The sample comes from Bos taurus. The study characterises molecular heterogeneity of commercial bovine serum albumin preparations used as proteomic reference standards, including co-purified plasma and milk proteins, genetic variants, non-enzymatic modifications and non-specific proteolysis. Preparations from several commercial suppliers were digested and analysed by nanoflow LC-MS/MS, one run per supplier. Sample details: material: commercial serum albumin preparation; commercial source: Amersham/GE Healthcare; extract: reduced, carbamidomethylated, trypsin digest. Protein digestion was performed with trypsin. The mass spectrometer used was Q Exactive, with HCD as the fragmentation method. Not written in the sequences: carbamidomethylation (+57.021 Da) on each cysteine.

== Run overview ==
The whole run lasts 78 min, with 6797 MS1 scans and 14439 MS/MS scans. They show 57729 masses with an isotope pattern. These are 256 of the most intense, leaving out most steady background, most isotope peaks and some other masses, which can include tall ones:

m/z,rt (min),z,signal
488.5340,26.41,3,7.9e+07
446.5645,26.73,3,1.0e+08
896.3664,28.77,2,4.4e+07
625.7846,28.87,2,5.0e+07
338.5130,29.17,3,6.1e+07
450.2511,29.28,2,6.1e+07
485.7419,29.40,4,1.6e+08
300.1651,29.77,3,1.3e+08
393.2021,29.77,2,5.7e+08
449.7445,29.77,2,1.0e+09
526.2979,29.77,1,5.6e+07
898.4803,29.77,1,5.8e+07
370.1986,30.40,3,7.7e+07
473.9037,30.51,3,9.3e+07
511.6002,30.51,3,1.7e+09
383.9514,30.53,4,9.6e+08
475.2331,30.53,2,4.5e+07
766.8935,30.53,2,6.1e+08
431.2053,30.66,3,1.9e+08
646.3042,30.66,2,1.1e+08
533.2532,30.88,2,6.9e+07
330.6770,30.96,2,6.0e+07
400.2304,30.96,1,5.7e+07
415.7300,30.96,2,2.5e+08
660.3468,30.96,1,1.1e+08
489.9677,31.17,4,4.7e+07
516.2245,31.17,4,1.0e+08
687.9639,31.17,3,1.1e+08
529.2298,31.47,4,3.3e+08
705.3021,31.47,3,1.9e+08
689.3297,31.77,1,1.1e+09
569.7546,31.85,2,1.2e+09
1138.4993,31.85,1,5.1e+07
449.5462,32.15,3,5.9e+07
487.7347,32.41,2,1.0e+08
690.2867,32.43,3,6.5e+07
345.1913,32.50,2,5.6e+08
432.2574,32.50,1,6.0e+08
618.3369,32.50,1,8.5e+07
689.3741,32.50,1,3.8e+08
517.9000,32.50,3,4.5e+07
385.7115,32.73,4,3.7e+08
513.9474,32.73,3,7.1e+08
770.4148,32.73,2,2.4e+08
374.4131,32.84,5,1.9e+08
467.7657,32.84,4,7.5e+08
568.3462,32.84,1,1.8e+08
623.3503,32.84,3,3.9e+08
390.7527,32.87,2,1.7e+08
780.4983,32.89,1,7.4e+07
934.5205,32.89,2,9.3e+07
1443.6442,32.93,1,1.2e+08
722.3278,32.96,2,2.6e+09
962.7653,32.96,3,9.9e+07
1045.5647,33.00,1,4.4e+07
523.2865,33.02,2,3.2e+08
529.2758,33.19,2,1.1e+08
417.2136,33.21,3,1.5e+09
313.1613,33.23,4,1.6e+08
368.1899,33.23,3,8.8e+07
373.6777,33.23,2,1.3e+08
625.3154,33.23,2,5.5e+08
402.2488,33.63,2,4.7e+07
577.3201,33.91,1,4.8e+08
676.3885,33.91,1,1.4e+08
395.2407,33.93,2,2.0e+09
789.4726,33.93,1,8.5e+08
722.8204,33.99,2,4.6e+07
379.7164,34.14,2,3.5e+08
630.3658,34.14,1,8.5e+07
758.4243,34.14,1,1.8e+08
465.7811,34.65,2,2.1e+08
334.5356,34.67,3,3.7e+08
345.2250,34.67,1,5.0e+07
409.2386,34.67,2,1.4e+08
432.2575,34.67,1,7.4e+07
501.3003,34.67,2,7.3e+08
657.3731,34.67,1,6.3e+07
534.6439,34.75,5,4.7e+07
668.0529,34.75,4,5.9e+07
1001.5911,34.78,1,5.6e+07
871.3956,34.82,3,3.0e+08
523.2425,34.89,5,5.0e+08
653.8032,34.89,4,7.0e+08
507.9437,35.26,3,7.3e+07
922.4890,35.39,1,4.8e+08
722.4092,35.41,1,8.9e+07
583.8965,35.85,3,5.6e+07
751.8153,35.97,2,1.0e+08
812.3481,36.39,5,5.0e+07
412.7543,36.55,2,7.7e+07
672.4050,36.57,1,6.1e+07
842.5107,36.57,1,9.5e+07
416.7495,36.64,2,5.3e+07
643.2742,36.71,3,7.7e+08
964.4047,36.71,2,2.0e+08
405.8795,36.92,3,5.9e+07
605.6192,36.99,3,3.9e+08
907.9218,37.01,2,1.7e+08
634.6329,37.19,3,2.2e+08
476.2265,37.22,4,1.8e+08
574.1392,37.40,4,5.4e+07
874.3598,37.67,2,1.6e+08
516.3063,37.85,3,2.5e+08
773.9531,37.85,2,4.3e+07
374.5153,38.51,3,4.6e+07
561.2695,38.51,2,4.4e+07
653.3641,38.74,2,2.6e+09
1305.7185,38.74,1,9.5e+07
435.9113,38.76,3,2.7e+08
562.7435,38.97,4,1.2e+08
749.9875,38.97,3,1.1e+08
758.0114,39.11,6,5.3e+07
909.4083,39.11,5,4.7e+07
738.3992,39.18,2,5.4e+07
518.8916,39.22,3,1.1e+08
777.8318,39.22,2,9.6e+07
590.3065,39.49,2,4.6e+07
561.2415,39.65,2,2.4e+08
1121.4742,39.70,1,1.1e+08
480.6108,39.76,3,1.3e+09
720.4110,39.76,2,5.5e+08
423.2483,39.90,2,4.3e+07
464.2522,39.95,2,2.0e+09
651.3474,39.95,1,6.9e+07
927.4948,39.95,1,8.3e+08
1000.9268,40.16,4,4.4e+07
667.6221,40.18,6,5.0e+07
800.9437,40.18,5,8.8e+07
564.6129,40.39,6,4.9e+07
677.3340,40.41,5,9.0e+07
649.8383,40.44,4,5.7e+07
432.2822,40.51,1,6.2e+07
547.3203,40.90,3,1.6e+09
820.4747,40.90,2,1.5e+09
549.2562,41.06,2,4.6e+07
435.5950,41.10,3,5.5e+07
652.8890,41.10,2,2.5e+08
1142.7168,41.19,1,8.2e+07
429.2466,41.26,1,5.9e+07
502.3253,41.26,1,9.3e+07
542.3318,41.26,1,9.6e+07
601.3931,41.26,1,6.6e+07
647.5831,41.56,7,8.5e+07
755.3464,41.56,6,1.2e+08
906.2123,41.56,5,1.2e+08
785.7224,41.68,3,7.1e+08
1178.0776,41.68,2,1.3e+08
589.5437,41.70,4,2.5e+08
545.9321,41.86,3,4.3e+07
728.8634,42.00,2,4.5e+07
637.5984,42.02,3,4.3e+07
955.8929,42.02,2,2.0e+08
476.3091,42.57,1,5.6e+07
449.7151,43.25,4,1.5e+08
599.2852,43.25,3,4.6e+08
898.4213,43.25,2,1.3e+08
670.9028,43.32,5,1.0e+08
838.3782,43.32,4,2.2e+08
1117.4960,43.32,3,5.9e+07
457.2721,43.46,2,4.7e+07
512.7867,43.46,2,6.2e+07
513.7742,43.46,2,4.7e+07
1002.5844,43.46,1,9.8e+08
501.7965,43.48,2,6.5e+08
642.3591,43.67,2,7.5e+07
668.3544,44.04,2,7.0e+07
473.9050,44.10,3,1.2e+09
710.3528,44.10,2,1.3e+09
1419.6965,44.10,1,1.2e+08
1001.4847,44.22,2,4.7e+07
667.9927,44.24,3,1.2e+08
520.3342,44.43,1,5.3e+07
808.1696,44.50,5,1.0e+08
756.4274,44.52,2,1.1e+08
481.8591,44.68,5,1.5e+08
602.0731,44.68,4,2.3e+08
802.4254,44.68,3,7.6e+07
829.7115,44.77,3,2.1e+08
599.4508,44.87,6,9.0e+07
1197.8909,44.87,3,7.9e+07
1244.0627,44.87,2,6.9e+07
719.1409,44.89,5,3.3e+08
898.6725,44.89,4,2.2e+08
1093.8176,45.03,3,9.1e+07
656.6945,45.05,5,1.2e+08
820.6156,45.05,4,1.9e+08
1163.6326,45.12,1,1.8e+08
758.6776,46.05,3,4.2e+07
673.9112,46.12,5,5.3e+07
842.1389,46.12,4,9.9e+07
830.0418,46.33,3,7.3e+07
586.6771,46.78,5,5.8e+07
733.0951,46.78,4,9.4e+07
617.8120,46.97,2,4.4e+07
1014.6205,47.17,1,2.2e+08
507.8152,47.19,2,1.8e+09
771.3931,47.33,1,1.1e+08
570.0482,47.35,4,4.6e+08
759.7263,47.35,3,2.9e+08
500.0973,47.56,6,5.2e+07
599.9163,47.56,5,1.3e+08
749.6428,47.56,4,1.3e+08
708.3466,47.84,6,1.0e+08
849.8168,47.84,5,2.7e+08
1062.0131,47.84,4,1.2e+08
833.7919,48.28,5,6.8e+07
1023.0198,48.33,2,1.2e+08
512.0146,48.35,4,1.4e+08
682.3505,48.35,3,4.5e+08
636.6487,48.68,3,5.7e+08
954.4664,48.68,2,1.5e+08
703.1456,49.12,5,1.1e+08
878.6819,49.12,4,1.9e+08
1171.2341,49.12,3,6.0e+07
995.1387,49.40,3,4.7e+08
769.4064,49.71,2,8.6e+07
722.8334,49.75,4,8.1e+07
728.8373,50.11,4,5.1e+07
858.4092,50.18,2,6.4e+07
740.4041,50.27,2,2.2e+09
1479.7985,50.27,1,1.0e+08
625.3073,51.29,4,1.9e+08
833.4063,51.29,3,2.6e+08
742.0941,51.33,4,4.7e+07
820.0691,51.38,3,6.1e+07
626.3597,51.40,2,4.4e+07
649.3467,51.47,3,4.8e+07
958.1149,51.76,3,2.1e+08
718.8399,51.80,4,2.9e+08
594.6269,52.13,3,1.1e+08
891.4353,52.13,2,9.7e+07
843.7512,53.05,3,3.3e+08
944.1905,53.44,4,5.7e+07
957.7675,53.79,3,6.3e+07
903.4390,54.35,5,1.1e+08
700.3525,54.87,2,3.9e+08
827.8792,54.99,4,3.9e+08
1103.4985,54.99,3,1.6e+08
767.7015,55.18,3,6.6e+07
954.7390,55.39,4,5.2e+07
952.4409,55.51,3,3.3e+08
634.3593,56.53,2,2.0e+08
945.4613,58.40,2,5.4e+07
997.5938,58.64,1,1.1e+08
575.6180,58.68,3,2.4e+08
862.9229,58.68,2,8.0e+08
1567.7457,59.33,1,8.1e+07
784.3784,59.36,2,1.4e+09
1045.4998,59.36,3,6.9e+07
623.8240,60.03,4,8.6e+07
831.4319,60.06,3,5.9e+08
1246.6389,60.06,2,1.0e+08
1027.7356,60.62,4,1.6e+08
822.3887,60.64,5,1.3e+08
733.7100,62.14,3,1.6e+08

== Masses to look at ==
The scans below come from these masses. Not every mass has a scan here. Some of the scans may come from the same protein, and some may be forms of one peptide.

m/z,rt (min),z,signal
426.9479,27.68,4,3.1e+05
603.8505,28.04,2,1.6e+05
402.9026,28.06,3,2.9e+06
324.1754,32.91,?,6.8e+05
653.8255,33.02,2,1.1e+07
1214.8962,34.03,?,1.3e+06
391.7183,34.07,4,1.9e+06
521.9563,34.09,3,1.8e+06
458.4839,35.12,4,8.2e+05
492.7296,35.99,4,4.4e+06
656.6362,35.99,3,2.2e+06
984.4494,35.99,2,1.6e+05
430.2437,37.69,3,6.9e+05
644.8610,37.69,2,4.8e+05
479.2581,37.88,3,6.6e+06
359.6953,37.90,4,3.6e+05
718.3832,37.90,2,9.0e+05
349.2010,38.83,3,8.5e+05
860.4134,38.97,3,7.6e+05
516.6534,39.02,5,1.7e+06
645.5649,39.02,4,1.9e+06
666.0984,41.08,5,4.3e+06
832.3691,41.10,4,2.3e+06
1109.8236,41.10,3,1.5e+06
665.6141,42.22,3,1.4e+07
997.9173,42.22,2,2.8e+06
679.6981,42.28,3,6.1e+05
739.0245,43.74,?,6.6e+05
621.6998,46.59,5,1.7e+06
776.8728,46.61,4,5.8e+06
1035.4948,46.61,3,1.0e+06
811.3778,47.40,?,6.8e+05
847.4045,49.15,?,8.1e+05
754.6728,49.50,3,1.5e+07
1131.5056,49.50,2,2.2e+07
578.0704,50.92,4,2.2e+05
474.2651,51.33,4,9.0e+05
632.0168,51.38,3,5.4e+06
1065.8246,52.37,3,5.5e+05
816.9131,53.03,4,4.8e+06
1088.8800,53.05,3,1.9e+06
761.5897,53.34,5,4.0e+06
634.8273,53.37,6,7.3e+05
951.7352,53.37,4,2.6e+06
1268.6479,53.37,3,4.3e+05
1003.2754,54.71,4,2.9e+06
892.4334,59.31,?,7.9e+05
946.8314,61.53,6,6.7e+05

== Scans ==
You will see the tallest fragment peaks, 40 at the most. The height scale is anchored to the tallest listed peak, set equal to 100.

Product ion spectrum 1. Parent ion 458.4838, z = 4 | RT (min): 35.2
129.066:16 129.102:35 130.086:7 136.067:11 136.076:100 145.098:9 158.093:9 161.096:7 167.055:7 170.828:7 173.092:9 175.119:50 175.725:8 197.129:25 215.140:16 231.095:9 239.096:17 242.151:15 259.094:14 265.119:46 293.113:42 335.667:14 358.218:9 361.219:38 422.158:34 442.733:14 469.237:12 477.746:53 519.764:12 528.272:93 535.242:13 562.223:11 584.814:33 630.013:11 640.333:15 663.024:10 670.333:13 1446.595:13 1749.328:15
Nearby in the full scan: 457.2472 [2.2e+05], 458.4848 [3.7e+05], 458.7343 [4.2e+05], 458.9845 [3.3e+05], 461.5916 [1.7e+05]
Peptide: YEELQITAGRHGDSVR
Reliability: 99%
Also possible: n/a
Source protein: Keratin, type II cytoskeletal 1 (KRT1, P04264, Homo sapiens) (or a close relative), a common contaminant
Peak identities:
129.066 → internal-AG
136.076 → imm. Y
145.098 → internal-TA-CO
158.093 → y1-NH3
173.092 → internal-TA
175.119 → y1
197.129 → internal-IT-H2O
215.140 → internal-IT
242.151 → internal-LQ
259.094 → internal-EE
265.119 → a2
293.113 → b2
335.667 → y6(2+)
361.219 → y3
422.158 → b3
469.237 → y9-NH3(2+)
477.746 → y9(2+)
519.764 → y10-NH3(2+)
528.272 → y10(2+)
535.242 → b4
584.814 → y11(2+)
640.333 → y12-NH3(2+)
670.333 → y6

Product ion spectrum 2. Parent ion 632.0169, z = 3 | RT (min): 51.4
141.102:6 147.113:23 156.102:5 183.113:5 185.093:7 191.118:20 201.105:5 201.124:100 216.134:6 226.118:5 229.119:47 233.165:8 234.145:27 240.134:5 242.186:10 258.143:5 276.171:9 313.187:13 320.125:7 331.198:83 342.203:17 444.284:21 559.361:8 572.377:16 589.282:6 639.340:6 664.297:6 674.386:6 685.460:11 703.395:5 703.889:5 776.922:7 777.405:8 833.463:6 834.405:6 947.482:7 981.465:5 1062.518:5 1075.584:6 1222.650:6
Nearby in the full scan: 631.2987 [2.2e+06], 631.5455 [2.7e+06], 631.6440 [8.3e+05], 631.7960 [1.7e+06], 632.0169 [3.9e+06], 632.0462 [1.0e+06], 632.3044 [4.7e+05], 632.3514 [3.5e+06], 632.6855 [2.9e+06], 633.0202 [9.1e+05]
Peptide: DLLFKDSADGFLKIPSK
Reliability: 99%
Also possible: n/a
Source protein: Serotransferrin (TF, Q29443)
Peak identities:
147.113 → y1
185.093 → internal-PS
201.124 → a2
216.134 → y2-H2O
229.119 → b2
234.145 → y2
242.186 → internal-LK
276.171 → internal-FK
313.187 → y3-H2O
320.125 → internal-DGF
331.198 → y3
342.203 → b3
444.284 → y4
572.377 → y5
639.340 → y12(2+)
685.460 → y6
703.395 → y13(2+)
776.922 → y14(2+)
833.463 → y15(2+)
1062.518 → b10

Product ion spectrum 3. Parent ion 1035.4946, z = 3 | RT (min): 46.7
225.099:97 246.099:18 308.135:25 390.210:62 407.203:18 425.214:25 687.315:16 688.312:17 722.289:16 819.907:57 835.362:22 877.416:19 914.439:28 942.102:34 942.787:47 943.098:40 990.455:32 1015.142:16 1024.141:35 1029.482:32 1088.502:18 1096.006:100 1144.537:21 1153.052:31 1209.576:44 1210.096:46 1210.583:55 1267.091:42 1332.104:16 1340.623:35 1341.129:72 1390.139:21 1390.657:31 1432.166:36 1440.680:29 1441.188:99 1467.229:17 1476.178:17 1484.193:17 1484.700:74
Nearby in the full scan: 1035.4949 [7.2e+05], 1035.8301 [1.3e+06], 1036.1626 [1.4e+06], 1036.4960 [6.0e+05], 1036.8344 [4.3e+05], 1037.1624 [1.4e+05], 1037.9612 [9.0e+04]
Peptide: HSTVFDNLPNPEDRKNYELLCGDNTR
Reliability: 99%
Also possible: n/a
Source protein: Serotransferrin (TF, Q29443)
Peak identities:
225.099 → b2
308.135 → b3-H2O
390.210 → y3
407.203 → b4-H2O
425.214 → b4
687.315 → b6
722.289 → y6
819.907 → y13(2+)
835.362 → y7
877.416 → y14(2+)
914.439 → b8
990.455 → y16(2+)
1029.482 → prec-H2O(3+)
1096.006 → y18(2+)
1209.576 → y20(2+)
1267.091 → y21(2+)
1332.104 → y22-NH3(2+)
1340.623 → y22(2+)
1341.129 → y22(2+) isotope
1390.139 → y23(2+)
1432.166 → y24-NH3(2+)
1440.680 → y24(2+)
1484.193 → y25(2+)

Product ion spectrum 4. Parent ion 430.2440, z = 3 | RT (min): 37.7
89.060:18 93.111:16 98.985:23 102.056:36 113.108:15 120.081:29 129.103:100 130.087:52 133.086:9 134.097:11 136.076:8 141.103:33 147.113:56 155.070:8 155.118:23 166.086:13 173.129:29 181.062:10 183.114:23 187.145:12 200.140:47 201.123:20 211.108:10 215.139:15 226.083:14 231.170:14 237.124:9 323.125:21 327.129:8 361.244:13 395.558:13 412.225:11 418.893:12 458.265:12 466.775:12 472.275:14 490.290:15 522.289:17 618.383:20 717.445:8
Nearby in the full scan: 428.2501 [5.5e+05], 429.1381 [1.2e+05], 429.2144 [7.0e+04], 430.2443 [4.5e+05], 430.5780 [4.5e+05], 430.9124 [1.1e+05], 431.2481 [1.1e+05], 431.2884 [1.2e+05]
Peptide: NLENTVKETIK
Reliability: 99%
Also possible: n/a
Source protein: Glycosylation-dependent cell adhesion molecule 1 (GLYCAM1, P80195)
Peak identities:
102.056 → imm. E
129.103 → y1-H2O
130.087 → y1-NH3
147.113 → y1
200.140 → a2
211.108 → b2-NH3
361.244 → y3
458.265 → y8-NH3(2+)
466.775 → y8(2+)
472.275 → y4-H2O
490.290 → y4
522.289 → y9-H2O(2+)
618.383 → y5
717.445 → y6

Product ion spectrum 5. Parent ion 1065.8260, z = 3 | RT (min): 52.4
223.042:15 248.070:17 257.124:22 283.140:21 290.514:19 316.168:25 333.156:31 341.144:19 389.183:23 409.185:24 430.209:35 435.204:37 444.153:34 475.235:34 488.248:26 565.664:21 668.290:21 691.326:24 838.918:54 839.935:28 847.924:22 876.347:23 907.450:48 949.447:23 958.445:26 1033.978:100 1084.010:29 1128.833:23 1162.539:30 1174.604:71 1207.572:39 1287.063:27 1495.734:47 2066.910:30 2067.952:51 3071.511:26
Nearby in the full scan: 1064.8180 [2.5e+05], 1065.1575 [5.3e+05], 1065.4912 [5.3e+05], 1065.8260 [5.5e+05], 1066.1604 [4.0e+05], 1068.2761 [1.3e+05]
Peptide: AAANFFSASCVPCADQSSFPKLCQLCAGK at M+3
Reliability: 60%
Also possible: n/a
Source protein: Serotransferrin (TF, Q29443), if the peptide is right
Peak identities:
257.124 → internal-AAN
333.156 → internal-ANF
409.185 → internal-NFF
435.204 → y4
444.153 → internal-PCAD
475.235 → b5
691.326 → b7-H2O
949.447 → y8
1033.978 → y18(2+)
1174.604 → y10
1495.734 → y13
2066.910 → y18

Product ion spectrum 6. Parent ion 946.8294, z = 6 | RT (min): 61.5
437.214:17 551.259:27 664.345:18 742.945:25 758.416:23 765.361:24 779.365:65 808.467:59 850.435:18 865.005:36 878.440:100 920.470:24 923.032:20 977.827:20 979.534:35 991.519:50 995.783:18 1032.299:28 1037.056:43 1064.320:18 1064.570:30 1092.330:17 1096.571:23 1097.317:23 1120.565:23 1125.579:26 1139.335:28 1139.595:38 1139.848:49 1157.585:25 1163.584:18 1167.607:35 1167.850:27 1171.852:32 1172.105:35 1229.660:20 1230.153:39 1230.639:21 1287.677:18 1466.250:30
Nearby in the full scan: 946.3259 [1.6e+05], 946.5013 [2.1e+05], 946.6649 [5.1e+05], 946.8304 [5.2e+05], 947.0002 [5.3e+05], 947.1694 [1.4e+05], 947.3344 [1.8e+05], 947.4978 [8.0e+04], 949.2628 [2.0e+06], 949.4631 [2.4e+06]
Peptide: unidentified

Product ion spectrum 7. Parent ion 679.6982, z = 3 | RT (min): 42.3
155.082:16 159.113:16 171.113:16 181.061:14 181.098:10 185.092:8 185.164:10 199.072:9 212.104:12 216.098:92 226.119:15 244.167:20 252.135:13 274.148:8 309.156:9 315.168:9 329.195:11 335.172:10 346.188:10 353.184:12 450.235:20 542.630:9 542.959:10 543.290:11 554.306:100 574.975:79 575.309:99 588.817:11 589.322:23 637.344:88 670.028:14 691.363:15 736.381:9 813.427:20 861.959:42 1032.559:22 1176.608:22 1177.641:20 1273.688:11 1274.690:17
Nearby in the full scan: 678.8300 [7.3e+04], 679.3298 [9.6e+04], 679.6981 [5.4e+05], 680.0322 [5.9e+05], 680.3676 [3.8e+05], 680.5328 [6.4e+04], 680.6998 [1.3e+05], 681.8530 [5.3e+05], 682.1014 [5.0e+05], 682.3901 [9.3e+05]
Peptide: SQVPPGPTPPLQFHPQGPR
Reliability: 99%
Also possible: n/a
Source protein: Primary amine oxidase, liver isozyme (Q29437)
Peak identities:
155.082 → internal-PG
199.072 → b2-NH3
216.098 → b2
226.119 → internal-PQ
252.135 → internal-PPG
315.168 → b3
329.195 → y3
346.188 → y6(2+)
353.184 → internal-PGPT
450.235 → internal-PPGPT
554.306 → y5
574.975 → y16(3+)
575.309 → y16(3+) isotope
588.817 → y10(2+)
637.344 → y11(2+)
691.363 → y6
736.381 → y13(2+)
813.427 → y15(2+)
861.959 → y16(2+)
1176.608 → y10
1273.688 → y11
1274.690 → y11 isotope

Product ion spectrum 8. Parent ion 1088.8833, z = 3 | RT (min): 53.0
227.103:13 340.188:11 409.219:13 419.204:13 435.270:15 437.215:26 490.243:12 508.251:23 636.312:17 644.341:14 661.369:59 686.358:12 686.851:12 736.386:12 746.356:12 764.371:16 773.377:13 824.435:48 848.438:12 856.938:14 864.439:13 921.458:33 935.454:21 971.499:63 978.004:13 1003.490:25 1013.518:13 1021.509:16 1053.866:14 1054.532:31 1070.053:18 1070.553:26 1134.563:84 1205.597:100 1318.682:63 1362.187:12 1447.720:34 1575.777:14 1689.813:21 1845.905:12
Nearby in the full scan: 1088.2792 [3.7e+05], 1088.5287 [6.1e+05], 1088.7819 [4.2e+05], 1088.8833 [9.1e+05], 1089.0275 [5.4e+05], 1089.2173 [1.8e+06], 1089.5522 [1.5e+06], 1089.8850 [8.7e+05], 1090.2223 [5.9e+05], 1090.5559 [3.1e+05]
Peptide: no reliable match

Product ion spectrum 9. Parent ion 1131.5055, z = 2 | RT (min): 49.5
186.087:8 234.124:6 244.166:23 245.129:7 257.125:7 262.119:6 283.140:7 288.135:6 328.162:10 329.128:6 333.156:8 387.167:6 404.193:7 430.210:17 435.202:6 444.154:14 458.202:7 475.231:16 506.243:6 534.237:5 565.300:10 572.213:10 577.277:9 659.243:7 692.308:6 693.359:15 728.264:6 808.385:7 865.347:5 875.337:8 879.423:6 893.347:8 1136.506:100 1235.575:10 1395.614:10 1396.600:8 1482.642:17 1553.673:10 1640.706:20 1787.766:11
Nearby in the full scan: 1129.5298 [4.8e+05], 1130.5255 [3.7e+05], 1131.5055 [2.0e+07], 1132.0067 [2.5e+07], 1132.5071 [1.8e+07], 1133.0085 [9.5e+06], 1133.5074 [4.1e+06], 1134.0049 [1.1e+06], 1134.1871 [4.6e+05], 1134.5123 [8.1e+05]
Peptide: AAANFFSASCVPCADQSSFPK
Reliability: 99%
Also possible: n/a
Source protein: Serotransferrin (TF, Q29443)
Peak identities:
186.087 → internal-AN
234.124 → internal-NF-CO
244.166 → y2
245.129 → internal-FP
257.125 → internal-AAN
262.119 → internal-NF
328.162 → b4
329.128 → internal-PCA
333.156 → internal-ANF
404.193 → internal-AANF
444.154 → internal-PCAD
458.202 → b5-NH3
475.231 → b5
565.300 → y5
572.213 → internal-PCADQ
659.243 → internal-PCADQS
692.308 → b7-NH3
693.359 → y6
808.385 → y7
879.423 → y8
1136.506 → y10
1235.575 → y11
1395.614 → y12
1482.642 → y13
1553.673 → y14
1640.706 → y15
1787.766 → y16

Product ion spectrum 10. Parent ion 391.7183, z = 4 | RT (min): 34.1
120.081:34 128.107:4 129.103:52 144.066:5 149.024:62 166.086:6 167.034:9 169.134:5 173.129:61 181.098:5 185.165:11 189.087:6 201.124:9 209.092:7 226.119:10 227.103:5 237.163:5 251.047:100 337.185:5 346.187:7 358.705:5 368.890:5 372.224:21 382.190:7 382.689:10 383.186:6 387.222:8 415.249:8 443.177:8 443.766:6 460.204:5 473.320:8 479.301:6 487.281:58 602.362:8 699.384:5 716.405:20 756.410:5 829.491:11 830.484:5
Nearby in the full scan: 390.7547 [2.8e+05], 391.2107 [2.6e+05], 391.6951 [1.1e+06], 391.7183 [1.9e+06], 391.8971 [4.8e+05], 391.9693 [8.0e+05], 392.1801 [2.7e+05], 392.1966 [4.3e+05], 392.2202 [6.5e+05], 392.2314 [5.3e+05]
Peptide: KDTDFKLNELRGK
Reliability: 99%
Also possible: n/a
Source protein: Serotransferrin (TF, Q29443)
Peak identities:
120.081 → imm. F
129.103 → y1-H2O
226.119 → b2-H2O
227.103 → b2-NH3
237.163 → y4(2+)
358.705 → y6(2+)
368.890 → y9(3+)
415.249 → y7(2+)
443.177 → b4-NH3
460.204 → b4
473.320 → y4
479.301 → y8(2+)
602.362 → y5
699.384 → y6-NH3
716.405 → y6
829.491 → y7

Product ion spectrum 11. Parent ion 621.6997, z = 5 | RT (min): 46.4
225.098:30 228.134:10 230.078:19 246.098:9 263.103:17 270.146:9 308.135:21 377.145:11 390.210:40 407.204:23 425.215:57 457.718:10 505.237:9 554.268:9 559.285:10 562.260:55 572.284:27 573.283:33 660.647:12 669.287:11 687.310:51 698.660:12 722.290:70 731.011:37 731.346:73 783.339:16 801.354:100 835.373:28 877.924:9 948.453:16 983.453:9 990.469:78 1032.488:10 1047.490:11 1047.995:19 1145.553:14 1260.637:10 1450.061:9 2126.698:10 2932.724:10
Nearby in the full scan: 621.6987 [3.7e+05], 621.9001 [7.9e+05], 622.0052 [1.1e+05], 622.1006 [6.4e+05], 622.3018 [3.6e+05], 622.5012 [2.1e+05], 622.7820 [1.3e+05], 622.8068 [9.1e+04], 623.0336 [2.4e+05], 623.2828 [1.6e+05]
The same neutral mass as scan 3, at another charge and at about the same time. Recurring here: that scan's b2, b4, b6, y3, y6, y7 and y16(2+).
Peptide: HSTVFDNLPNPEDRKNYELLCGDNTR
Reliability: 99%
Also possible: n/a
Source protein: Serotransferrin (TF, Q29443)
Peak identities:
225.098 → b2
228.134 → internal-NL
230.078 → internal-DN
263.103 → internal-FD
308.135 → b3-H2O
377.145 → internal-FDN
390.210 → y3
407.204 → b4-H2O
425.215 → b4
457.718 → b8(2+)
505.237 → y4
554.268 → b5-H2O
562.260 → y5
572.284 → b5
660.647 → y16(3+)
687.310 → b6
698.660 → y17(3+)
722.290 → y6
731.011 → y18(3+)
731.346 → y18(3+) isotope
783.339 → b7-H2O
801.354 → b7
835.373 → y7
948.453 → y8
990.469 → y16(2+)
1047.490 → y17(2+)
1047.995 → y17(2+) isotope

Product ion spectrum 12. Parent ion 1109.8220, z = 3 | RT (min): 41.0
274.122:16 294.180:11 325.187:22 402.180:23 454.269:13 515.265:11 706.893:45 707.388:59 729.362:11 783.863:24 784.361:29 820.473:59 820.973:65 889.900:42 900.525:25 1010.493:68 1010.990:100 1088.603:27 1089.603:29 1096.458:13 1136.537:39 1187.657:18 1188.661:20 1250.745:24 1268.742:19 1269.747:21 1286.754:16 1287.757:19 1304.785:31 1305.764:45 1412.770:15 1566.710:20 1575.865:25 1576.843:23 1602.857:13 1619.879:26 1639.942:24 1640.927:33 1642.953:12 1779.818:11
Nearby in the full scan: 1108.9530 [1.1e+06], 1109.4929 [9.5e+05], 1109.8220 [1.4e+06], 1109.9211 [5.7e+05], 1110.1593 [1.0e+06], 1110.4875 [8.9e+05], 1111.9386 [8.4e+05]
Peptide: LCQLCAGKGTDKCACSN(+0.98)HEPYFGYSGAFK
Reliability: 50%
Also possible: LCQLCAGKGTDKCACSNHEPYFGYSGAFK at M+1 5%
Deamidation and a 13C precursor both add about 1 Da.
Source protein: Serotransferrin (TF, Q29443), if the peptide is right
Peak identities for the first candidate:
274.122 → b2
294.180 → y2
402.180 → b3
515.265 → b4
729.362 → y7
1096.458 → b19(2+)
1136.537 → y10

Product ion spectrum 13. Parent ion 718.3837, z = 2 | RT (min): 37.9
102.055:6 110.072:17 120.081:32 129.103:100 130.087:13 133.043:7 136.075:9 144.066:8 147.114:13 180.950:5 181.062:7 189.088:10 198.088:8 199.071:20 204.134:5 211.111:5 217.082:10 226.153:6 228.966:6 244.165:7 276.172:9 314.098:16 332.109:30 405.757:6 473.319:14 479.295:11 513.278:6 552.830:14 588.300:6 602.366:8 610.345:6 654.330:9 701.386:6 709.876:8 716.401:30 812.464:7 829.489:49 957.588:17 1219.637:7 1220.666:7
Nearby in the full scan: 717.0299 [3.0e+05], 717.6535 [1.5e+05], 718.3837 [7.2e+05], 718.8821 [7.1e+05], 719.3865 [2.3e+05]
Against scan 10, this peptide measures about 128.09 Da lighter. Shared peaks include that scan's y4, y5, y6, y7 and y8(2+). Shifted by that mass: that scan's b4 to 332.109 (b3 here).
Peptide: DTDFKLNELRGK
Reliability: 99%
Also possible: n/a
Source protein: Serotransferrin (TF, Q29443)
Peak identities:
102.055 → imm. E
120.081 → imm. F
129.103 → y1-H2O
130.087 → y1-NH3
147.114 → y1
189.088 → a2
199.071 → b2-H2O
204.134 → y2
217.082 → b2
276.172 → internal-FK
314.098 → b3-H2O
332.109 → b3
473.319 → y4
479.295 → y8(2+)
513.278 → internal-NELR
552.830 → y9(2+)
602.366 → y5
610.345 → y10(2+)
716.401 → y6
812.464 → y7-NH3
829.489 → y7
957.588 → y8

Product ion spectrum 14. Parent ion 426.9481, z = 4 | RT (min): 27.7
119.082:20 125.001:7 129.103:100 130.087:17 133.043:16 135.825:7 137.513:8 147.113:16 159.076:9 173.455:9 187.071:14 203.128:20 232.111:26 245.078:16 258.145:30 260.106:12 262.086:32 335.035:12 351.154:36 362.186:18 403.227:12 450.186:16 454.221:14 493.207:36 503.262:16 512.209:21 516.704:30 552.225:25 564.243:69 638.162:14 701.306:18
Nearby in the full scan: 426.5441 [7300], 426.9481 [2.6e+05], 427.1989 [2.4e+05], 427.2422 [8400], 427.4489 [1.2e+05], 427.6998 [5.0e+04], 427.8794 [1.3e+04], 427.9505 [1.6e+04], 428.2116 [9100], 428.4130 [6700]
Peptide: unidentified

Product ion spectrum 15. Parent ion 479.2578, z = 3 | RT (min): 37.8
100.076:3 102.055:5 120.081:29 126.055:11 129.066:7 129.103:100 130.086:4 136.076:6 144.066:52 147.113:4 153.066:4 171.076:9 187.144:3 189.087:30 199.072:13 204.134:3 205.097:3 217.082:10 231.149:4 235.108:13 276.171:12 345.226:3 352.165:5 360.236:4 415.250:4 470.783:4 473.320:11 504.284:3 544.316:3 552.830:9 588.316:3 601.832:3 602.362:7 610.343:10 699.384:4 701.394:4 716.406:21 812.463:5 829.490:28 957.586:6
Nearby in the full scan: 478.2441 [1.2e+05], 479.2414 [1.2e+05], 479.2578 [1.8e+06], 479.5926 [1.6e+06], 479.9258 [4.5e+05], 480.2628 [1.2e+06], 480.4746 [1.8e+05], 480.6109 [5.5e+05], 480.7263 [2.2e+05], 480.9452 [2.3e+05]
The same neutral mass as scan 13, in a different charge state and at about the same time. The peaks in common include that scan's y2, y4, y5, y6, y7, y8, y9(2+) and y10(2+).
Peptide: DTDFKLNELRGK
Reliability: 99%
Also possible: n/a
Source protein: Serotransferrin (TF, Q29443)
Peak identities:
102.055 → imm. E
120.081 → imm. F
129.103 → y1-H2O
130.086 → y1-NH3
147.113 → y1
189.087 → a2
199.072 → b2-H2O
204.134 → y2
217.082 → b2
276.171 → internal-FK
352.165 → b6-NH3(2+)
360.236 → y3
415.250 → y7(2+)
470.783 → y8-NH3(2+)
473.320 → y4
504.284 → internal-DFKL
544.316 → y9-NH3(2+)
552.830 → y9(2+)
601.832 → y10-NH3(2+)
602.362 → y5
610.343 → y10(2+)
699.384 → y6-NH3
716.406 → y6
812.463 → y7-NH3
829.490 → y7
957.586 → y8

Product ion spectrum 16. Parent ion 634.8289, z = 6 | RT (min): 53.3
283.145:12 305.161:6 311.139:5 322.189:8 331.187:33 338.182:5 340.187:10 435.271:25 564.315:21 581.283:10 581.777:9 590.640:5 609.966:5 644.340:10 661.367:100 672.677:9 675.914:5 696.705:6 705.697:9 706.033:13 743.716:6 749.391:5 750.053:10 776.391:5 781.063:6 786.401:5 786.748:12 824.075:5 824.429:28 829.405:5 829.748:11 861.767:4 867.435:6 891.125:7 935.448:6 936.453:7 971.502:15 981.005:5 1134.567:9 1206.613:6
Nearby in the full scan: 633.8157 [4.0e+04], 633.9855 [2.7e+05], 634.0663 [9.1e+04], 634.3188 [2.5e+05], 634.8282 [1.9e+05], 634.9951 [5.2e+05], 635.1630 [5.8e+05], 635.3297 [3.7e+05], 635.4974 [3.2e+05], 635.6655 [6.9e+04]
Peptide: LHSMKEGIHAQQKEPMIGVNQELAYFYPELFR
Reliability: 90%
Also possible: n/a
Source protein: Alpha-S1-casein (CSN1S1, P02662)
Peak identities:
283.145 → internal-YF-CO
305.161 → y2-NH3
311.139 → internal-YF
322.189 → y2
331.187 → y5(2+)
338.182 → b3
340.187 → internal-PEL
435.271 → y3
564.315 → y4
644.340 → y5-NH3
661.367 → y5
672.677 → b18(3+)
705.697 → b19(3+)
706.033 → b19(3+) isotope
743.716 → b20(3+)
786.401 → b21(3+)
824.429 → y6
829.405 → b22(3+)
971.502 → y7
1134.567 → y8

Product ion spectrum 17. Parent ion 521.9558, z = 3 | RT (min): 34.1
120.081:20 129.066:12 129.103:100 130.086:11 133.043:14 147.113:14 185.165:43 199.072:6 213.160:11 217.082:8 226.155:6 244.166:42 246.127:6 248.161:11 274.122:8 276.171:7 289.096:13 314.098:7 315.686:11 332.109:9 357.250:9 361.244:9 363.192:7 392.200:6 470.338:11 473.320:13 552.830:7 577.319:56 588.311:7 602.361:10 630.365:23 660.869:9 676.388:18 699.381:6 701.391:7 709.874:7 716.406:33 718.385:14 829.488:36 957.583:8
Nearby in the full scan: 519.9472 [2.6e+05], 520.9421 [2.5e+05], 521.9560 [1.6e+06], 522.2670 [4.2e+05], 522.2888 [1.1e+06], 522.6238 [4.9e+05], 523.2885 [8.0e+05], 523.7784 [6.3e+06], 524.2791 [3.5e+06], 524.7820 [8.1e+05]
Same neutral mass as scan 10, in a different charge state and at about the same time. The peaks in common include scan 10's y4, y5, y6 and y7.
Peptide: KDTDFKLNELRGK
Reliability: 99%
Also possible: n/a
Source protein: Serotransferrin (TF, Q29443)
Peak identities:
120.081 → imm. F
129.103 → y1-H2O
130.086 → y1-NH3
147.113 → y1
314.098 → internal-DTD-H2O
332.109 → internal-DTD
473.320 → y4
552.830 → y9(2+)
602.361 → y5
660.869 → y11(2+)
699.381 → y6-NH3
709.874 → y12-NH3(2+)
716.406 → y6
718.385 → y12(2+)
829.488 → y7
957.583 → y8

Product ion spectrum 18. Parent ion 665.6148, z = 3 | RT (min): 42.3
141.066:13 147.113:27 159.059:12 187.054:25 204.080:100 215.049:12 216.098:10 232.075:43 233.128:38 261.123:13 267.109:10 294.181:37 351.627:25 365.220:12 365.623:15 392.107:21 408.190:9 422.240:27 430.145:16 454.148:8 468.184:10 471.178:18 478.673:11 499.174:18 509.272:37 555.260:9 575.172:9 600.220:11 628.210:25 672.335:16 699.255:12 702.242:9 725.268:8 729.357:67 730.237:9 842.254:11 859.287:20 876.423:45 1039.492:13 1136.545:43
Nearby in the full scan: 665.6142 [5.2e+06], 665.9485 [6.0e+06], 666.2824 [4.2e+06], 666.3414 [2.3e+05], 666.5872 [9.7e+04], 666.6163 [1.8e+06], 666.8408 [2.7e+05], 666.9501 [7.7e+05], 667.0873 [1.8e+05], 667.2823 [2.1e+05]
Peptide: CACSNHEPYFGYSGAFK
Reliability: 99%
Also possible: n/a
Source protein: Serotransferrin (TF, Q29443)
Peak identities:
147.113 → y1
204.080 → a2
216.098 → internal-SGA
232.075 → b2
233.128 → internal-PY-CO
261.123 → internal-PY
267.109 → internal-HE
294.181 → y2
365.220 → y3
365.623 → b6(2+)
392.107 → b3
408.190 → internal-PYF
422.240 → y4
430.145 → b7(2+)
468.184 → internal-SNHE
478.673 → b8(2+)
499.174 → internal-CSNH
509.272 → y5
575.172 → b5-H2O
672.335 → y6
702.242 → a6
729.357 → y7
730.237 → b6
842.254 → b7-NH3
859.287 → b7
876.423 → y8
1039.492 → y9
1136.545 → y10

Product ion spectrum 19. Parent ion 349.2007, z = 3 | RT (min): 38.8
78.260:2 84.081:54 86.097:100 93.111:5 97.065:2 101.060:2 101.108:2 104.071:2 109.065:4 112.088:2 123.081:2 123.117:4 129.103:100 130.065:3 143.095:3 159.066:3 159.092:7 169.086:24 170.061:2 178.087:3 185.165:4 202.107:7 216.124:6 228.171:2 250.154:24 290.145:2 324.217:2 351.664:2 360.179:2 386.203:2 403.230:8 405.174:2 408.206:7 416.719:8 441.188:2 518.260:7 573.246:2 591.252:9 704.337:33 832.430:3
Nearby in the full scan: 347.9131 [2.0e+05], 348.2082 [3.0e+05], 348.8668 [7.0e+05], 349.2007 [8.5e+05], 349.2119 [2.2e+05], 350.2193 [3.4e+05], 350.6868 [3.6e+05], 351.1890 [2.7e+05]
Peptide: IVKWDRDL at M+1
Reliability: 99%
Also possible: n/a
Source protein: Beta-2-microglobulin (B2M, P01888)
Peak identities:
84.081 → imm. K-NH3
86.097 → imm. L/I
101.108 → imm. K
112.088 → imm. R-NH3
159.092 → imm. W
185.165 → a2
386.203 → y3-NH3
403.230 → y3
408.206 → y6-NH3(2+)
416.719 → y6(2+)
518.260 → y4
573.246 → internal-WDRD
704.337 → y5
832.430 → y6

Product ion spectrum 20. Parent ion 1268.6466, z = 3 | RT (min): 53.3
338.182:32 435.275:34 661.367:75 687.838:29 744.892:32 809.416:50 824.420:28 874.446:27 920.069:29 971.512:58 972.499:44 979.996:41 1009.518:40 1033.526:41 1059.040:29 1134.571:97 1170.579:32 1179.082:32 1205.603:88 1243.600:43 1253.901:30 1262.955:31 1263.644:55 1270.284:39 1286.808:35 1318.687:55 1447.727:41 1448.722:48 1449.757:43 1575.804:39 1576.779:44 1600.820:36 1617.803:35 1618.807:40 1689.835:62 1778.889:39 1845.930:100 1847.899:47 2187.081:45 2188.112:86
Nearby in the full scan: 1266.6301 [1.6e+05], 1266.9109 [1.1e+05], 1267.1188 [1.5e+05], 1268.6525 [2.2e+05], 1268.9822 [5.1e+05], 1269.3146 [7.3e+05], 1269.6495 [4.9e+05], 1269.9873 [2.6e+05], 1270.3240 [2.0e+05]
Same neutral mass as scan 16, in a different charge state and at about the same time. Shared peaks include that scan's b3, y3, y5, y6, y7 and y8.
Peptide: LHSMKEGIHAQQKEPMIGVNQELAYFYPELFR
Reliability: 99%
Also possible: n/a
Source protein: Alpha-S1-casein (CSN1S1, P02662)
Peak identities:
338.182 → b3
435.275 → y3
661.367 → y5
744.892 → b13(2+)
809.416 → b14(2+)
824.420 → y6
971.512 → y7
979.996 → b17(2+)
1033.526 → b9
1134.571 → y8
1170.579 → b21-NH3(2+)
1179.082 → b21(2+)
1205.603 → y9
1243.600 → b22(2+)
1262.955 → prec-NH3(3+)
1318.687 → y10
1447.727 → y11
1448.722 → y11 isotope
1575.804 → y12
1600.820 → b14-NH3
1617.803 → b14
1618.807 → b14 isotope
1689.835 → y13
1845.930 → b16
2187.081 → y18

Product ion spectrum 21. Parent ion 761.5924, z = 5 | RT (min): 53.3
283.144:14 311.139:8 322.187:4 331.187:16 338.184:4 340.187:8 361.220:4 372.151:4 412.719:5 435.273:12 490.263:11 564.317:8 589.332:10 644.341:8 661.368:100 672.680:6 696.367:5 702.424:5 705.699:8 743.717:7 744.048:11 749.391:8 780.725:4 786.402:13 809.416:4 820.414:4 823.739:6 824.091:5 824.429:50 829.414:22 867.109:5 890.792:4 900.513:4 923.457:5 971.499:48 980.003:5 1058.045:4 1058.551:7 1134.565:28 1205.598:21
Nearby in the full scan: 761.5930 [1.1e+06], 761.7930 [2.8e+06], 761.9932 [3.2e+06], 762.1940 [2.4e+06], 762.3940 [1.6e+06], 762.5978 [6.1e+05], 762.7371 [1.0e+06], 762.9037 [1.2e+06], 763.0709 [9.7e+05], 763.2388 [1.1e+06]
Same neutral mass as scan 16, in a different charge state and at about the same time. Recurring here: that scan's y2, y3, y4, y5, y5(2+), y6, y7 and y8.
Peptide: LHSMKEGIHAQQKEPMIGVNQELAYFYPELFR
Reliability: 99%
Also possible: n/a
Source protein: Alpha-S1-casein (CSN1S1, P02662)
Peak identities:
283.144 → internal-YF-CO
311.139 → internal-YF
322.187 → y2
331.187 → y5(2+)
338.184 → b3
340.187 → internal-PEL
372.151 → internal-NQE
412.719 → y6(2+)
435.273 → y3
564.317 → y4
644.341 → y5-NH3
661.368 → y5
672.680 → b18(3+)
705.699 → b19(3+)
743.717 → b20(3+)
744.048 → b20(3+) isotope
786.402 → b21(3+)
809.416 → b14(2+)
824.429 → y6
829.414 → b22(3+)
867.109 → b23(3+)
890.792 → b24(3+)
923.457 → b16(2+)
971.499 → y7
980.003 → b17(2+)
1058.045 → b19(2+)
1058.551 → b19(2+) isotope
1134.565 → y8
1205.598 → y9

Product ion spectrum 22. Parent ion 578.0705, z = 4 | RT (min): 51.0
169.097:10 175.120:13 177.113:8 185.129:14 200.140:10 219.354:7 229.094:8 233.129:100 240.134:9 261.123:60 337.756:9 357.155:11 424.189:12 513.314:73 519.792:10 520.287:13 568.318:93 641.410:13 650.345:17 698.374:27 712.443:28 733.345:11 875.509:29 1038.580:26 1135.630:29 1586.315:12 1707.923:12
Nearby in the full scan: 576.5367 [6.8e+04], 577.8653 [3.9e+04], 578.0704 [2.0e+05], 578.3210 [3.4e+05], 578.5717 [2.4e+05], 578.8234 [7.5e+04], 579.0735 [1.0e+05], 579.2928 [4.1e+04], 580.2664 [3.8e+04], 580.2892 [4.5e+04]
Peptide: ALINNQFLPYPYYAKPAAVR
Reliability: 90%
Also possible: n/a
Source protein: Kappa-casein (CSN3, P02668)
Peak identities:
169.097 → internal-PA
175.120 → y1
185.129 → b2
200.140 → internal-AK
229.094 → internal-NN
233.129 → internal-PY-CO
240.134 → internal-PAA
261.123 → internal-PY
357.155 → internal-NNQ
424.189 → internal-YPY
513.314 → y5
519.792 → y9(2+)
568.318 → y10(2+)
641.410 → y6
698.374 → y12(2+)
712.443 → y7
875.509 → y8
1038.580 → y9
1135.630 → y10

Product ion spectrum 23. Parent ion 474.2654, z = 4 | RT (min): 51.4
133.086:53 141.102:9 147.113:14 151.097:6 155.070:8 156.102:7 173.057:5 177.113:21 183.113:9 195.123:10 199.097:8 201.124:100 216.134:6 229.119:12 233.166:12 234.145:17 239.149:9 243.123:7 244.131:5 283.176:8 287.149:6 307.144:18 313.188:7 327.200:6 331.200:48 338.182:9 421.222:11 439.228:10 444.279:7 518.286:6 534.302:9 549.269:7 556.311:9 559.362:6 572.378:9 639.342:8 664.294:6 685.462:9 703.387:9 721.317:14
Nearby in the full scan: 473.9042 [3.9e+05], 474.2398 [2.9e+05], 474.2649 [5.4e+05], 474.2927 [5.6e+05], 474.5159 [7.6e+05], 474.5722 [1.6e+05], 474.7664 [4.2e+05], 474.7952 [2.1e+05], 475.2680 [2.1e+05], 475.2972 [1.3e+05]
The same neutral mass as scan 2, at another charge and at about the same time. Shared peaks include that scan's y1, y2, y3, y4, y5, y6, y12(2+) and y13(2+).
Peptide: DLLFKDSADGFLKIPSK
Reliability: 99%
Also possible: n/a
Source protein: Serotransferrin (TF, Q29443)
Peak identities:
147.113 → y1
173.057 → internal-DG
201.124 → a2
216.134 → y2-H2O
229.119 → b2
234.145 → y2
244.131 → internal-KD
313.188 → y3-H2O
331.200 → y3
444.279 → y4
518.286 → y14(3+)
572.378 → y5
639.342 → y12(2+)
685.462 → y6
703.387 → y13(2+)
Apparently also in the isolation window: SLHTLFGDELCK [z=3] - y2 307.144, b3 338.182, b4 439.228, y4 549.269, y5 664.294, y6 721.317

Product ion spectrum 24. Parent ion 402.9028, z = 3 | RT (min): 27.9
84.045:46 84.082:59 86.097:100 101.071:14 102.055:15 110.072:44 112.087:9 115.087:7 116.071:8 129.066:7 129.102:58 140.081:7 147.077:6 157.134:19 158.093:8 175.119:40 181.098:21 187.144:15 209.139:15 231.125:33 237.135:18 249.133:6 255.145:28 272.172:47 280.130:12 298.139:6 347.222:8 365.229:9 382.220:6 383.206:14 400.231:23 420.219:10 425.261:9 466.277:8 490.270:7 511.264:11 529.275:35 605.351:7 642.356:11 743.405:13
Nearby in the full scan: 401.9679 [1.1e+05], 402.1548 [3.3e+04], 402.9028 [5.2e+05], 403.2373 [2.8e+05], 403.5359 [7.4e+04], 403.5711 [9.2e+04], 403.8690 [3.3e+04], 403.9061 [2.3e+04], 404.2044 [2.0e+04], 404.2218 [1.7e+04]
Peptide: VKHVTLEQPR
Reliability: 99%
Also possible: n/a
Source protein: Beta-2-microglobulin (B2M, P01888)
Peak identities:
84.045 → imm. E-H2O
84.082 → imm. K-NH3
86.097 → imm. L/I
101.071 → imm. Q
102.055 → imm. E
110.072 → imm. H
112.087 → imm. R-NH3
158.093 → y1-NH3
175.119 → y1
209.139 → internal-HV-CO
237.135 → internal-HV
255.145 → y2-NH3
272.172 → y2
347.222 → b3-H2O
365.229 → b3
382.220 → y3-H2O
383.206 → y3-NH3
400.231 → y3
466.277 → internal-KHVT
490.270 → y8(2+)
511.264 → y4-H2O
529.275 → y4
642.356 → y5
743.405 → y6

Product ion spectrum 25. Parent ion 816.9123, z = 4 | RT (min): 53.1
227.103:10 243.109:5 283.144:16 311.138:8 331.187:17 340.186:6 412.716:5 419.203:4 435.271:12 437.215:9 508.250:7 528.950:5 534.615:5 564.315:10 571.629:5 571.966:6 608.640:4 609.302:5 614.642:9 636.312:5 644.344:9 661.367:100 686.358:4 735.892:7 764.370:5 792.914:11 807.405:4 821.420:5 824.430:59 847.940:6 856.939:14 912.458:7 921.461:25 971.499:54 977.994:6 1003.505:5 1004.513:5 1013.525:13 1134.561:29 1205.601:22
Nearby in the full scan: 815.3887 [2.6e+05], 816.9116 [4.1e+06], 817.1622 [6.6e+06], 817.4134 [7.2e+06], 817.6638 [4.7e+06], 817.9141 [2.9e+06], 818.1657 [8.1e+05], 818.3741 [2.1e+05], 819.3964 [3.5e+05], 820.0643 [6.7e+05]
Peptide: unidentified

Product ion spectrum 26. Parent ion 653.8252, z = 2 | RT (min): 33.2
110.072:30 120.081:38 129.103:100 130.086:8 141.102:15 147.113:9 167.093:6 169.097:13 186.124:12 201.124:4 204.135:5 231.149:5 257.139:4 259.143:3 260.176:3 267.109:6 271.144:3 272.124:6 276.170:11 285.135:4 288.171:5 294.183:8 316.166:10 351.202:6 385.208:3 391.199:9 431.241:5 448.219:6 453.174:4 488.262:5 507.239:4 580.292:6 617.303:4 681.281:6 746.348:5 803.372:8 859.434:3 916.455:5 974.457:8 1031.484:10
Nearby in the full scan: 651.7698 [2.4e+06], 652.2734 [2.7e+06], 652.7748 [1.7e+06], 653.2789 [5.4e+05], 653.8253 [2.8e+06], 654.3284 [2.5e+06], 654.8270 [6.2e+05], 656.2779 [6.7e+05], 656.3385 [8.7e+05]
Peptide: KATVCQDLESR
Reliability: 60%
Also possible: QGFGNIATNAEGK 15%
Different peptides fit this precursor.
Source protein: Chromosome 17 C22orf31 homolog (C17H22orf31, A6QPY1), if the peptide is right
Peak identities for the first candidate:
391.199 → y3
803.372 → b7
916.455 → b8

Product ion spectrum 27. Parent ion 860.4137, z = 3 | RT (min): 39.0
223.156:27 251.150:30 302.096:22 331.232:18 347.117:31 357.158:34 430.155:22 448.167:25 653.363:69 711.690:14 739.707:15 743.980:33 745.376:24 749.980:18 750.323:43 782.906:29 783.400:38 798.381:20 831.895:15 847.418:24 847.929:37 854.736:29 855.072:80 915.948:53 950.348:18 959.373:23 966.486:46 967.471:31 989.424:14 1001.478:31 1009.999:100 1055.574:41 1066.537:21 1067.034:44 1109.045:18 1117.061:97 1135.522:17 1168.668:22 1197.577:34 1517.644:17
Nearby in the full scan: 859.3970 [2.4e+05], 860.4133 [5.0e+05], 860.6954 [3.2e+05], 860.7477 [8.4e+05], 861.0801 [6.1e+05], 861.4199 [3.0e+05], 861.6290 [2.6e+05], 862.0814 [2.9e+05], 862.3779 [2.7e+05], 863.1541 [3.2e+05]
Peptide: WCTISTHEANKCASFRENVLR
Reliability: 90%
Also possible: n/a
Source protein: Serotransferrin (TF, Q29443)
Peak identities:
347.117 → b2
430.155 → b3-H2O
448.167 → b3
782.906 → y13(2+)
847.418 → y14(2+)
854.736 → prec-NH3(3+)
855.072 → prec-NH3(3+) isotope
915.948 → y15(2+)
966.486 → y16(2+)
1001.478 → y17-NH3(2+)
1009.999 → y17(2+)
1066.537 → y18(2+)
1067.034 → y18(2+) isotope
1117.061 → y19(2+)

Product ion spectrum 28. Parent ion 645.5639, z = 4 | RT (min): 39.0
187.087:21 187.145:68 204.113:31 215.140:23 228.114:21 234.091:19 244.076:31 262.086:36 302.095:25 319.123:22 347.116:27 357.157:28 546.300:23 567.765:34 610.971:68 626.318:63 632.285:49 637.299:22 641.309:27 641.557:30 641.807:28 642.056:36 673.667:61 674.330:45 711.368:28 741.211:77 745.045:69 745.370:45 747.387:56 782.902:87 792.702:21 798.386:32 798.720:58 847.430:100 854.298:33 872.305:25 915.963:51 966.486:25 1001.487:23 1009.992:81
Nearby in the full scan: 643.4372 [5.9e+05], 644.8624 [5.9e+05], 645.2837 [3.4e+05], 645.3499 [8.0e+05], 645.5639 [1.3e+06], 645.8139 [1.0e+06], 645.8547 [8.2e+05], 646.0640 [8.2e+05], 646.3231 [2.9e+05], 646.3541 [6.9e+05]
Same neutral mass as scan 27, in a different charge state and at about the same time. Recurring here: that scan's b2, y13(2+), y14(2+), y15(2+), y16(2+) and y17(2+).
Peptide: WCTISTHEANKCASFRENVLR
Reliability: 99%
Also possible: n/a
Source protein: Serotransferrin (TF, Q29443)
Peak identities:
187.145 → internal-TI-CO
215.140 → internal-TI
234.091 → internal-CT-CO
244.076 → internal-CT-H2O
262.086 → internal-CT
319.123 → a2
347.116 → b2
546.300 → y9(2+)
610.971 → y15(3+)
626.318 → y10(2+)
641.309 → prec-NH3(4+)
641.557 → prec-NH3(4+) isotope
641.807 → prec-NH3(4+) 2nd isotope
642.056 → prec-NH3(4+) 3rd isotope
673.667 → y17(3+)
711.368 → y18(3+)
745.045 → y19(3+)
747.387 → y12(2+)
782.902 → y13(2+)
798.386 → y20(3+)
798.720 → y20(3+) isotope
847.430 → y14(2+)
915.963 → y15(2+)
966.486 → y16(2+)
1001.487 → y17-NH3(2+)
1009.992 → y17(2+)

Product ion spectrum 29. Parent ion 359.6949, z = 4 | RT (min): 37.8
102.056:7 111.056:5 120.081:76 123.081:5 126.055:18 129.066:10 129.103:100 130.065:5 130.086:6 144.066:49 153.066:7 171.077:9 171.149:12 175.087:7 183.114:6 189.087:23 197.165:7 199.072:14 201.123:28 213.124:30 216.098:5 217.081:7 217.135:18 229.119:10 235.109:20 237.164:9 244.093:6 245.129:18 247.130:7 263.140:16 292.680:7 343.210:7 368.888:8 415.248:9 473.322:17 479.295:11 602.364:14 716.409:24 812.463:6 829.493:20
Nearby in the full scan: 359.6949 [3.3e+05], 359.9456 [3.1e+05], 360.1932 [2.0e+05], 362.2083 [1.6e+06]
The same neutral mass as scan 15, at another charge and at about the same time. Shared peaks include scan 15's b2, y4, y5, y6, y7 and y7(2+).
Peptide: DTDFKLNELRGK
Reliability: 99%
Also possible: n/a
Source protein: Serotransferrin (TF, Q29443)
Peak identities:
102.056 → imm. E
120.081 → imm. F
129.103 → y1-H2O
130.086 → y1-NH3
189.087 → a2
199.072 → b2-H2O
217.081 → b2
237.164 → y4(2+)
292.680 → y5-H2O(2+)
343.210 → y3-NH3
368.888 → y9(3+)
415.248 → y7(2+)
473.322 → y4
479.295 → y8(2+)
602.364 → y5
716.409 → y6
812.463 → y7-NH3
829.493 → y7

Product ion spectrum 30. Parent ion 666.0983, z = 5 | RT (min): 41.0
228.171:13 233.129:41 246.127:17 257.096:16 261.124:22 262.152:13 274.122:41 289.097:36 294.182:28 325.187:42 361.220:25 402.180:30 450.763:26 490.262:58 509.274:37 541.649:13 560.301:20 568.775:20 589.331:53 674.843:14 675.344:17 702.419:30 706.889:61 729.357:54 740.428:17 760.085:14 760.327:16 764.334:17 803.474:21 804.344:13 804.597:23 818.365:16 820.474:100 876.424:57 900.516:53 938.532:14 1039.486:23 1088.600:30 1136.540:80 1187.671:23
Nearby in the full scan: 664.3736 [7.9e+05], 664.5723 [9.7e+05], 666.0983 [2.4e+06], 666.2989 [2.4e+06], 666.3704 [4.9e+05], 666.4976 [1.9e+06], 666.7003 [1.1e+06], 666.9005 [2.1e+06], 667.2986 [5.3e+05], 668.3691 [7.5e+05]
Compared with scan 18, the neutral mass is about 1331.63 Da heavier. Recurring here: that scan's y2, y5, y7, y8, y9 and y10.
Peptide: LCQLCAGKGTDKCACSNHEPYFGYSGAFK
Reliability: 90%
Also possible: n/a
Source protein: Serotransferrin (TF, Q29443)
Peak identities:
246.127 → a2
274.122 → b2
289.097 → internal-CAG
294.182 → y2
402.180 → b3
509.274 → y5
568.775 → y10(2+)
729.357 → y7
876.424 → y8
1039.486 → y9
1136.540 → y10

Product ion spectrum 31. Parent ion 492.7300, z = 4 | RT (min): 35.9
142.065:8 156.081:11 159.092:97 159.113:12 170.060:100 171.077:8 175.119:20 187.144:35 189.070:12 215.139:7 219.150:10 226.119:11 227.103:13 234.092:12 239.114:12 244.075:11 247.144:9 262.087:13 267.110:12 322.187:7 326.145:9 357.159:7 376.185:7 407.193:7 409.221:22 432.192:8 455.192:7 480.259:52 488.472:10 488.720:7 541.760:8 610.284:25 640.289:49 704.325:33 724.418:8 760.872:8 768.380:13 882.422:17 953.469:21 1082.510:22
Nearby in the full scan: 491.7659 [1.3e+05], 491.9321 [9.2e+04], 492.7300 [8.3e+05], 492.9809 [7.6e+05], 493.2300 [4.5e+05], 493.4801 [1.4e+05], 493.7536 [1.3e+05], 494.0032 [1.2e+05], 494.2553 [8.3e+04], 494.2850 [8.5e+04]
Against scan 27, the neutral mass is about 611.33 Da lighter. Shifted by that mass, divided by the ion's charge: that scan's y14(2+) to 541.760 (y9(2+) here), y15(2+) to 610.284 (y10(2+) here), y17(2+) to 704.325 (y12(2+) here), y18(2+) to 760.872 (y13(2+) here).
Peptide: WCTISTHEANKCASFR
Reliability: 99%
Also possible: n/a
Source protein: Serotransferrin (TF, Q29443)
Peak identities:
159.092 → imm. W
175.119 → y1
187.144 → internal-TI-CO
215.139 → internal-TI
234.092 → internal-CT-CO
239.114 → internal-TH
244.075 → internal-CT-H2O
262.087 → internal-CT
267.110 → internal-HE
322.187 → y2
326.145 → internal-STH
376.185 → y6-NH3(2+)
407.193 → y10(3+)
409.221 → y3
455.192 → internal-STHE
480.259 → y4
488.472 → prec-NH3(4+)
488.720 → prec-NH3(4+) isotope
541.760 → y9(2+)
610.284 → y10(2+)
640.289 → y5
704.325 → y12(2+)
760.872 → y13(2+)
768.380 → y6
882.422 → y7
953.469 → y8
1082.510 → y9

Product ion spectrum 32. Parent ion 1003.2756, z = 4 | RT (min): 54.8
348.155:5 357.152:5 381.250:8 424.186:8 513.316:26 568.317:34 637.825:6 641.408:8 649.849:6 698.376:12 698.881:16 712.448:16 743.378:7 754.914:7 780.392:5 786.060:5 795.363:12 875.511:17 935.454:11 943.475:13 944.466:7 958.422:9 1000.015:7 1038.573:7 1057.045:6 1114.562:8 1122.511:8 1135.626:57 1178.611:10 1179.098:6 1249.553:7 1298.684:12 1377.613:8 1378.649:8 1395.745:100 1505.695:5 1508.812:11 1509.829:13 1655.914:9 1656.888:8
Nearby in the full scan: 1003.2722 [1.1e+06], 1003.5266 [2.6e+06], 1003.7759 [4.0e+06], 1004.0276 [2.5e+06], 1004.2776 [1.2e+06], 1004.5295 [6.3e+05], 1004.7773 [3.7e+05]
Relative to scan 22, this peptide measures about 1700.82 Da heavier. Shared peaks include that scan's y5, y6, y7, y8, y9, y10, y10(2+) and y12(2+).
Peptide: YPSYGLNYYQQKPVALINNQFLPYPYYAKPAAVR
Reliability: 99%
Also possible: n/a
Source protein: Kappa-casein (CSN3, P02668)
Peak identities:
348.155 → b3
357.152 → internal-NNQ
381.250 → internal-PVAL
424.186 → internal-YPY
513.316 → y5
568.317 → y10(2+)
641.408 → y6
649.849 → y11(2+)
698.376 → y12(2+)
698.881 → y12(2+) isotope
712.448 → y7
754.914 → y13(2+)
795.363 → b7
875.511 → y8
943.475 → b16(2+)
958.422 → b8
1000.015 → b17(2+)
1038.573 → y9
1057.045 → b18(2+)
1135.626 → y10
1249.553 → b10
1298.684 → y11
1377.613 → b11
1395.745 → y12
1505.695 → b12
1508.812 → y13
1655.914 → y14
1656.888 → y28-NH3(2+)

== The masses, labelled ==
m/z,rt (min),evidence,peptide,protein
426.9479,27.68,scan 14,unknown,-
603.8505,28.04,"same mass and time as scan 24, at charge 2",VKHVTLEQPR,B2M
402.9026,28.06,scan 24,VKHVTLEQPR,B2M
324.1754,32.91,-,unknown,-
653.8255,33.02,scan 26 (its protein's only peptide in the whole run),KATVCQDLESR (uncertain),"C17H22orf31, if the peptide is right (rests on one peptide)"
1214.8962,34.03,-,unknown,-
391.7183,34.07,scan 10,KDTDFKLNELRGK,TF
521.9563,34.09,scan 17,KDTDFKLNELRGK,TF
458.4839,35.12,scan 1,YEELQITAGRHGDSVR,"KRT1 of Homo sapiens (or a close relative), a contaminant"
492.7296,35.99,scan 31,WCTISTHEANKCASFR,TF
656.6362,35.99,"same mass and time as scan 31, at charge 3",WCTISTHEANKCASFR,TF
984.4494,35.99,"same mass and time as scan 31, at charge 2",WCTISTHEANKCASFR,TF
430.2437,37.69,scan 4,NLENTVKETIK,GLYCAM1
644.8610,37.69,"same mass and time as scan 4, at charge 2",NLENTVKETIK,GLYCAM1
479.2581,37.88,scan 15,DTDFKLNELRGK,TF
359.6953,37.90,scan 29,DTDFKLNELRGK,TF
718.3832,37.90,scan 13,DTDFKLNELRGK,TF
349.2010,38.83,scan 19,IVKWDRDL at M+1,B2M
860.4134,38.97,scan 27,WCTISTHEANKCASFRENVLR,TF
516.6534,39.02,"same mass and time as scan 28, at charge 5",WCTISTHEANKCASFRENVLR,TF
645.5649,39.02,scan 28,WCTISTHEANKCASFRENVLR,TF
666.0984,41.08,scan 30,LCQLCAGKGTDKCACSNHEPYFGYSGAFK,TF
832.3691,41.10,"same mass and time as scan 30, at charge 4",LCQLCAGKGTDKCACSNHEPYFGYSGAFK,TF
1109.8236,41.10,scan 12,LCQLCAGKGTDKCACSN(+0.98)HEPYFGYSGAFK (uncertain),"TF, if the peptide is right"
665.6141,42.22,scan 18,CACSNHEPYFGYSGAFK,TF
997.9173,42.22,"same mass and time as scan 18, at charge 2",CACSNHEPYFGYSGAFK,TF
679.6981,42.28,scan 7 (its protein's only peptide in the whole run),SQVPPGPTPPLQFHPQGPR,"Primary amine oxidase, liver isozyme (Q29437) (rests on one peptide)"
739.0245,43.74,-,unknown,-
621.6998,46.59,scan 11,HSTVFDNLPNPEDRKNYELLCGDNTR,TF
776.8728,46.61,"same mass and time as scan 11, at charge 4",HSTVFDNLPNPEDRKNYELLCGDNTR,TF
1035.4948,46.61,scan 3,HSTVFDNLPNPEDRKNYELLCGDNTR,TF
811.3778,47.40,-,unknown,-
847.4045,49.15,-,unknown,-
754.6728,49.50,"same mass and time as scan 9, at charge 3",AAANFFSASCVPCADQSSFPK,TF
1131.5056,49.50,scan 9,AAANFFSASCVPCADQSSFPK,TF
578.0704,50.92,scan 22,ALINNQFLPYPYYAKPAAVR,CSN3
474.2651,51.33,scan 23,DLLFKDSADGFLKIPSK,TF
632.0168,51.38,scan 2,DLLFKDSADGFLKIPSK,TF
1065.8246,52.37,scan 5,AAANFFSASCVPCADQSSFPKLCQLCAGK at M+3 (uncertain),"TF, if the peptide is right"
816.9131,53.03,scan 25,unknown,-
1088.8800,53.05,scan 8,unknown,-
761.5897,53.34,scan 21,LHSMKEGIHAQQKEPMIGVNQELAYFYPELFR,CSN1S1
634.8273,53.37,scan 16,LHSMKEGIHAQQKEPMIGVNQELAYFYPELFR,CSN1S1
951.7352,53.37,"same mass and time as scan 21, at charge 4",LHSMKEGIHAQQKEPMIGVNQELAYFYPELFR,CSN1S1
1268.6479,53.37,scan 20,LHSMKEGIHAQQKEPMIGVNQELAYFYPELFR,CSN1S1
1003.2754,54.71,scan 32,YPSYGLNYYQQKPVALINNQFLPYPYYAKPAAVR,CSN3
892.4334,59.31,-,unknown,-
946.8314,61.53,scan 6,unknown,-

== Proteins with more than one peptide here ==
- Scans 2, 3, 9, 10, 11, 13, 15, 17, 18, 23, 27, 28, 29, 30 and 31: 9 peptides of Serotransferrin (TF, Q29443). These scans cover residues 27-47, 121-133, 167-216, 230-255 and 315-331 of its 704 residues. Scans 5 and 12 may belong here too.
- Scans 19 and 24: 2 peptides of Beta-2-microglobulin (B2M, P01888). These scans cover residues 101-118 of its 118 residues.
- Scans 22 and 32: 2 peptides of Kappa-casein (CSN3, P02668). These scans cover residues 56-89 of its 190 residues.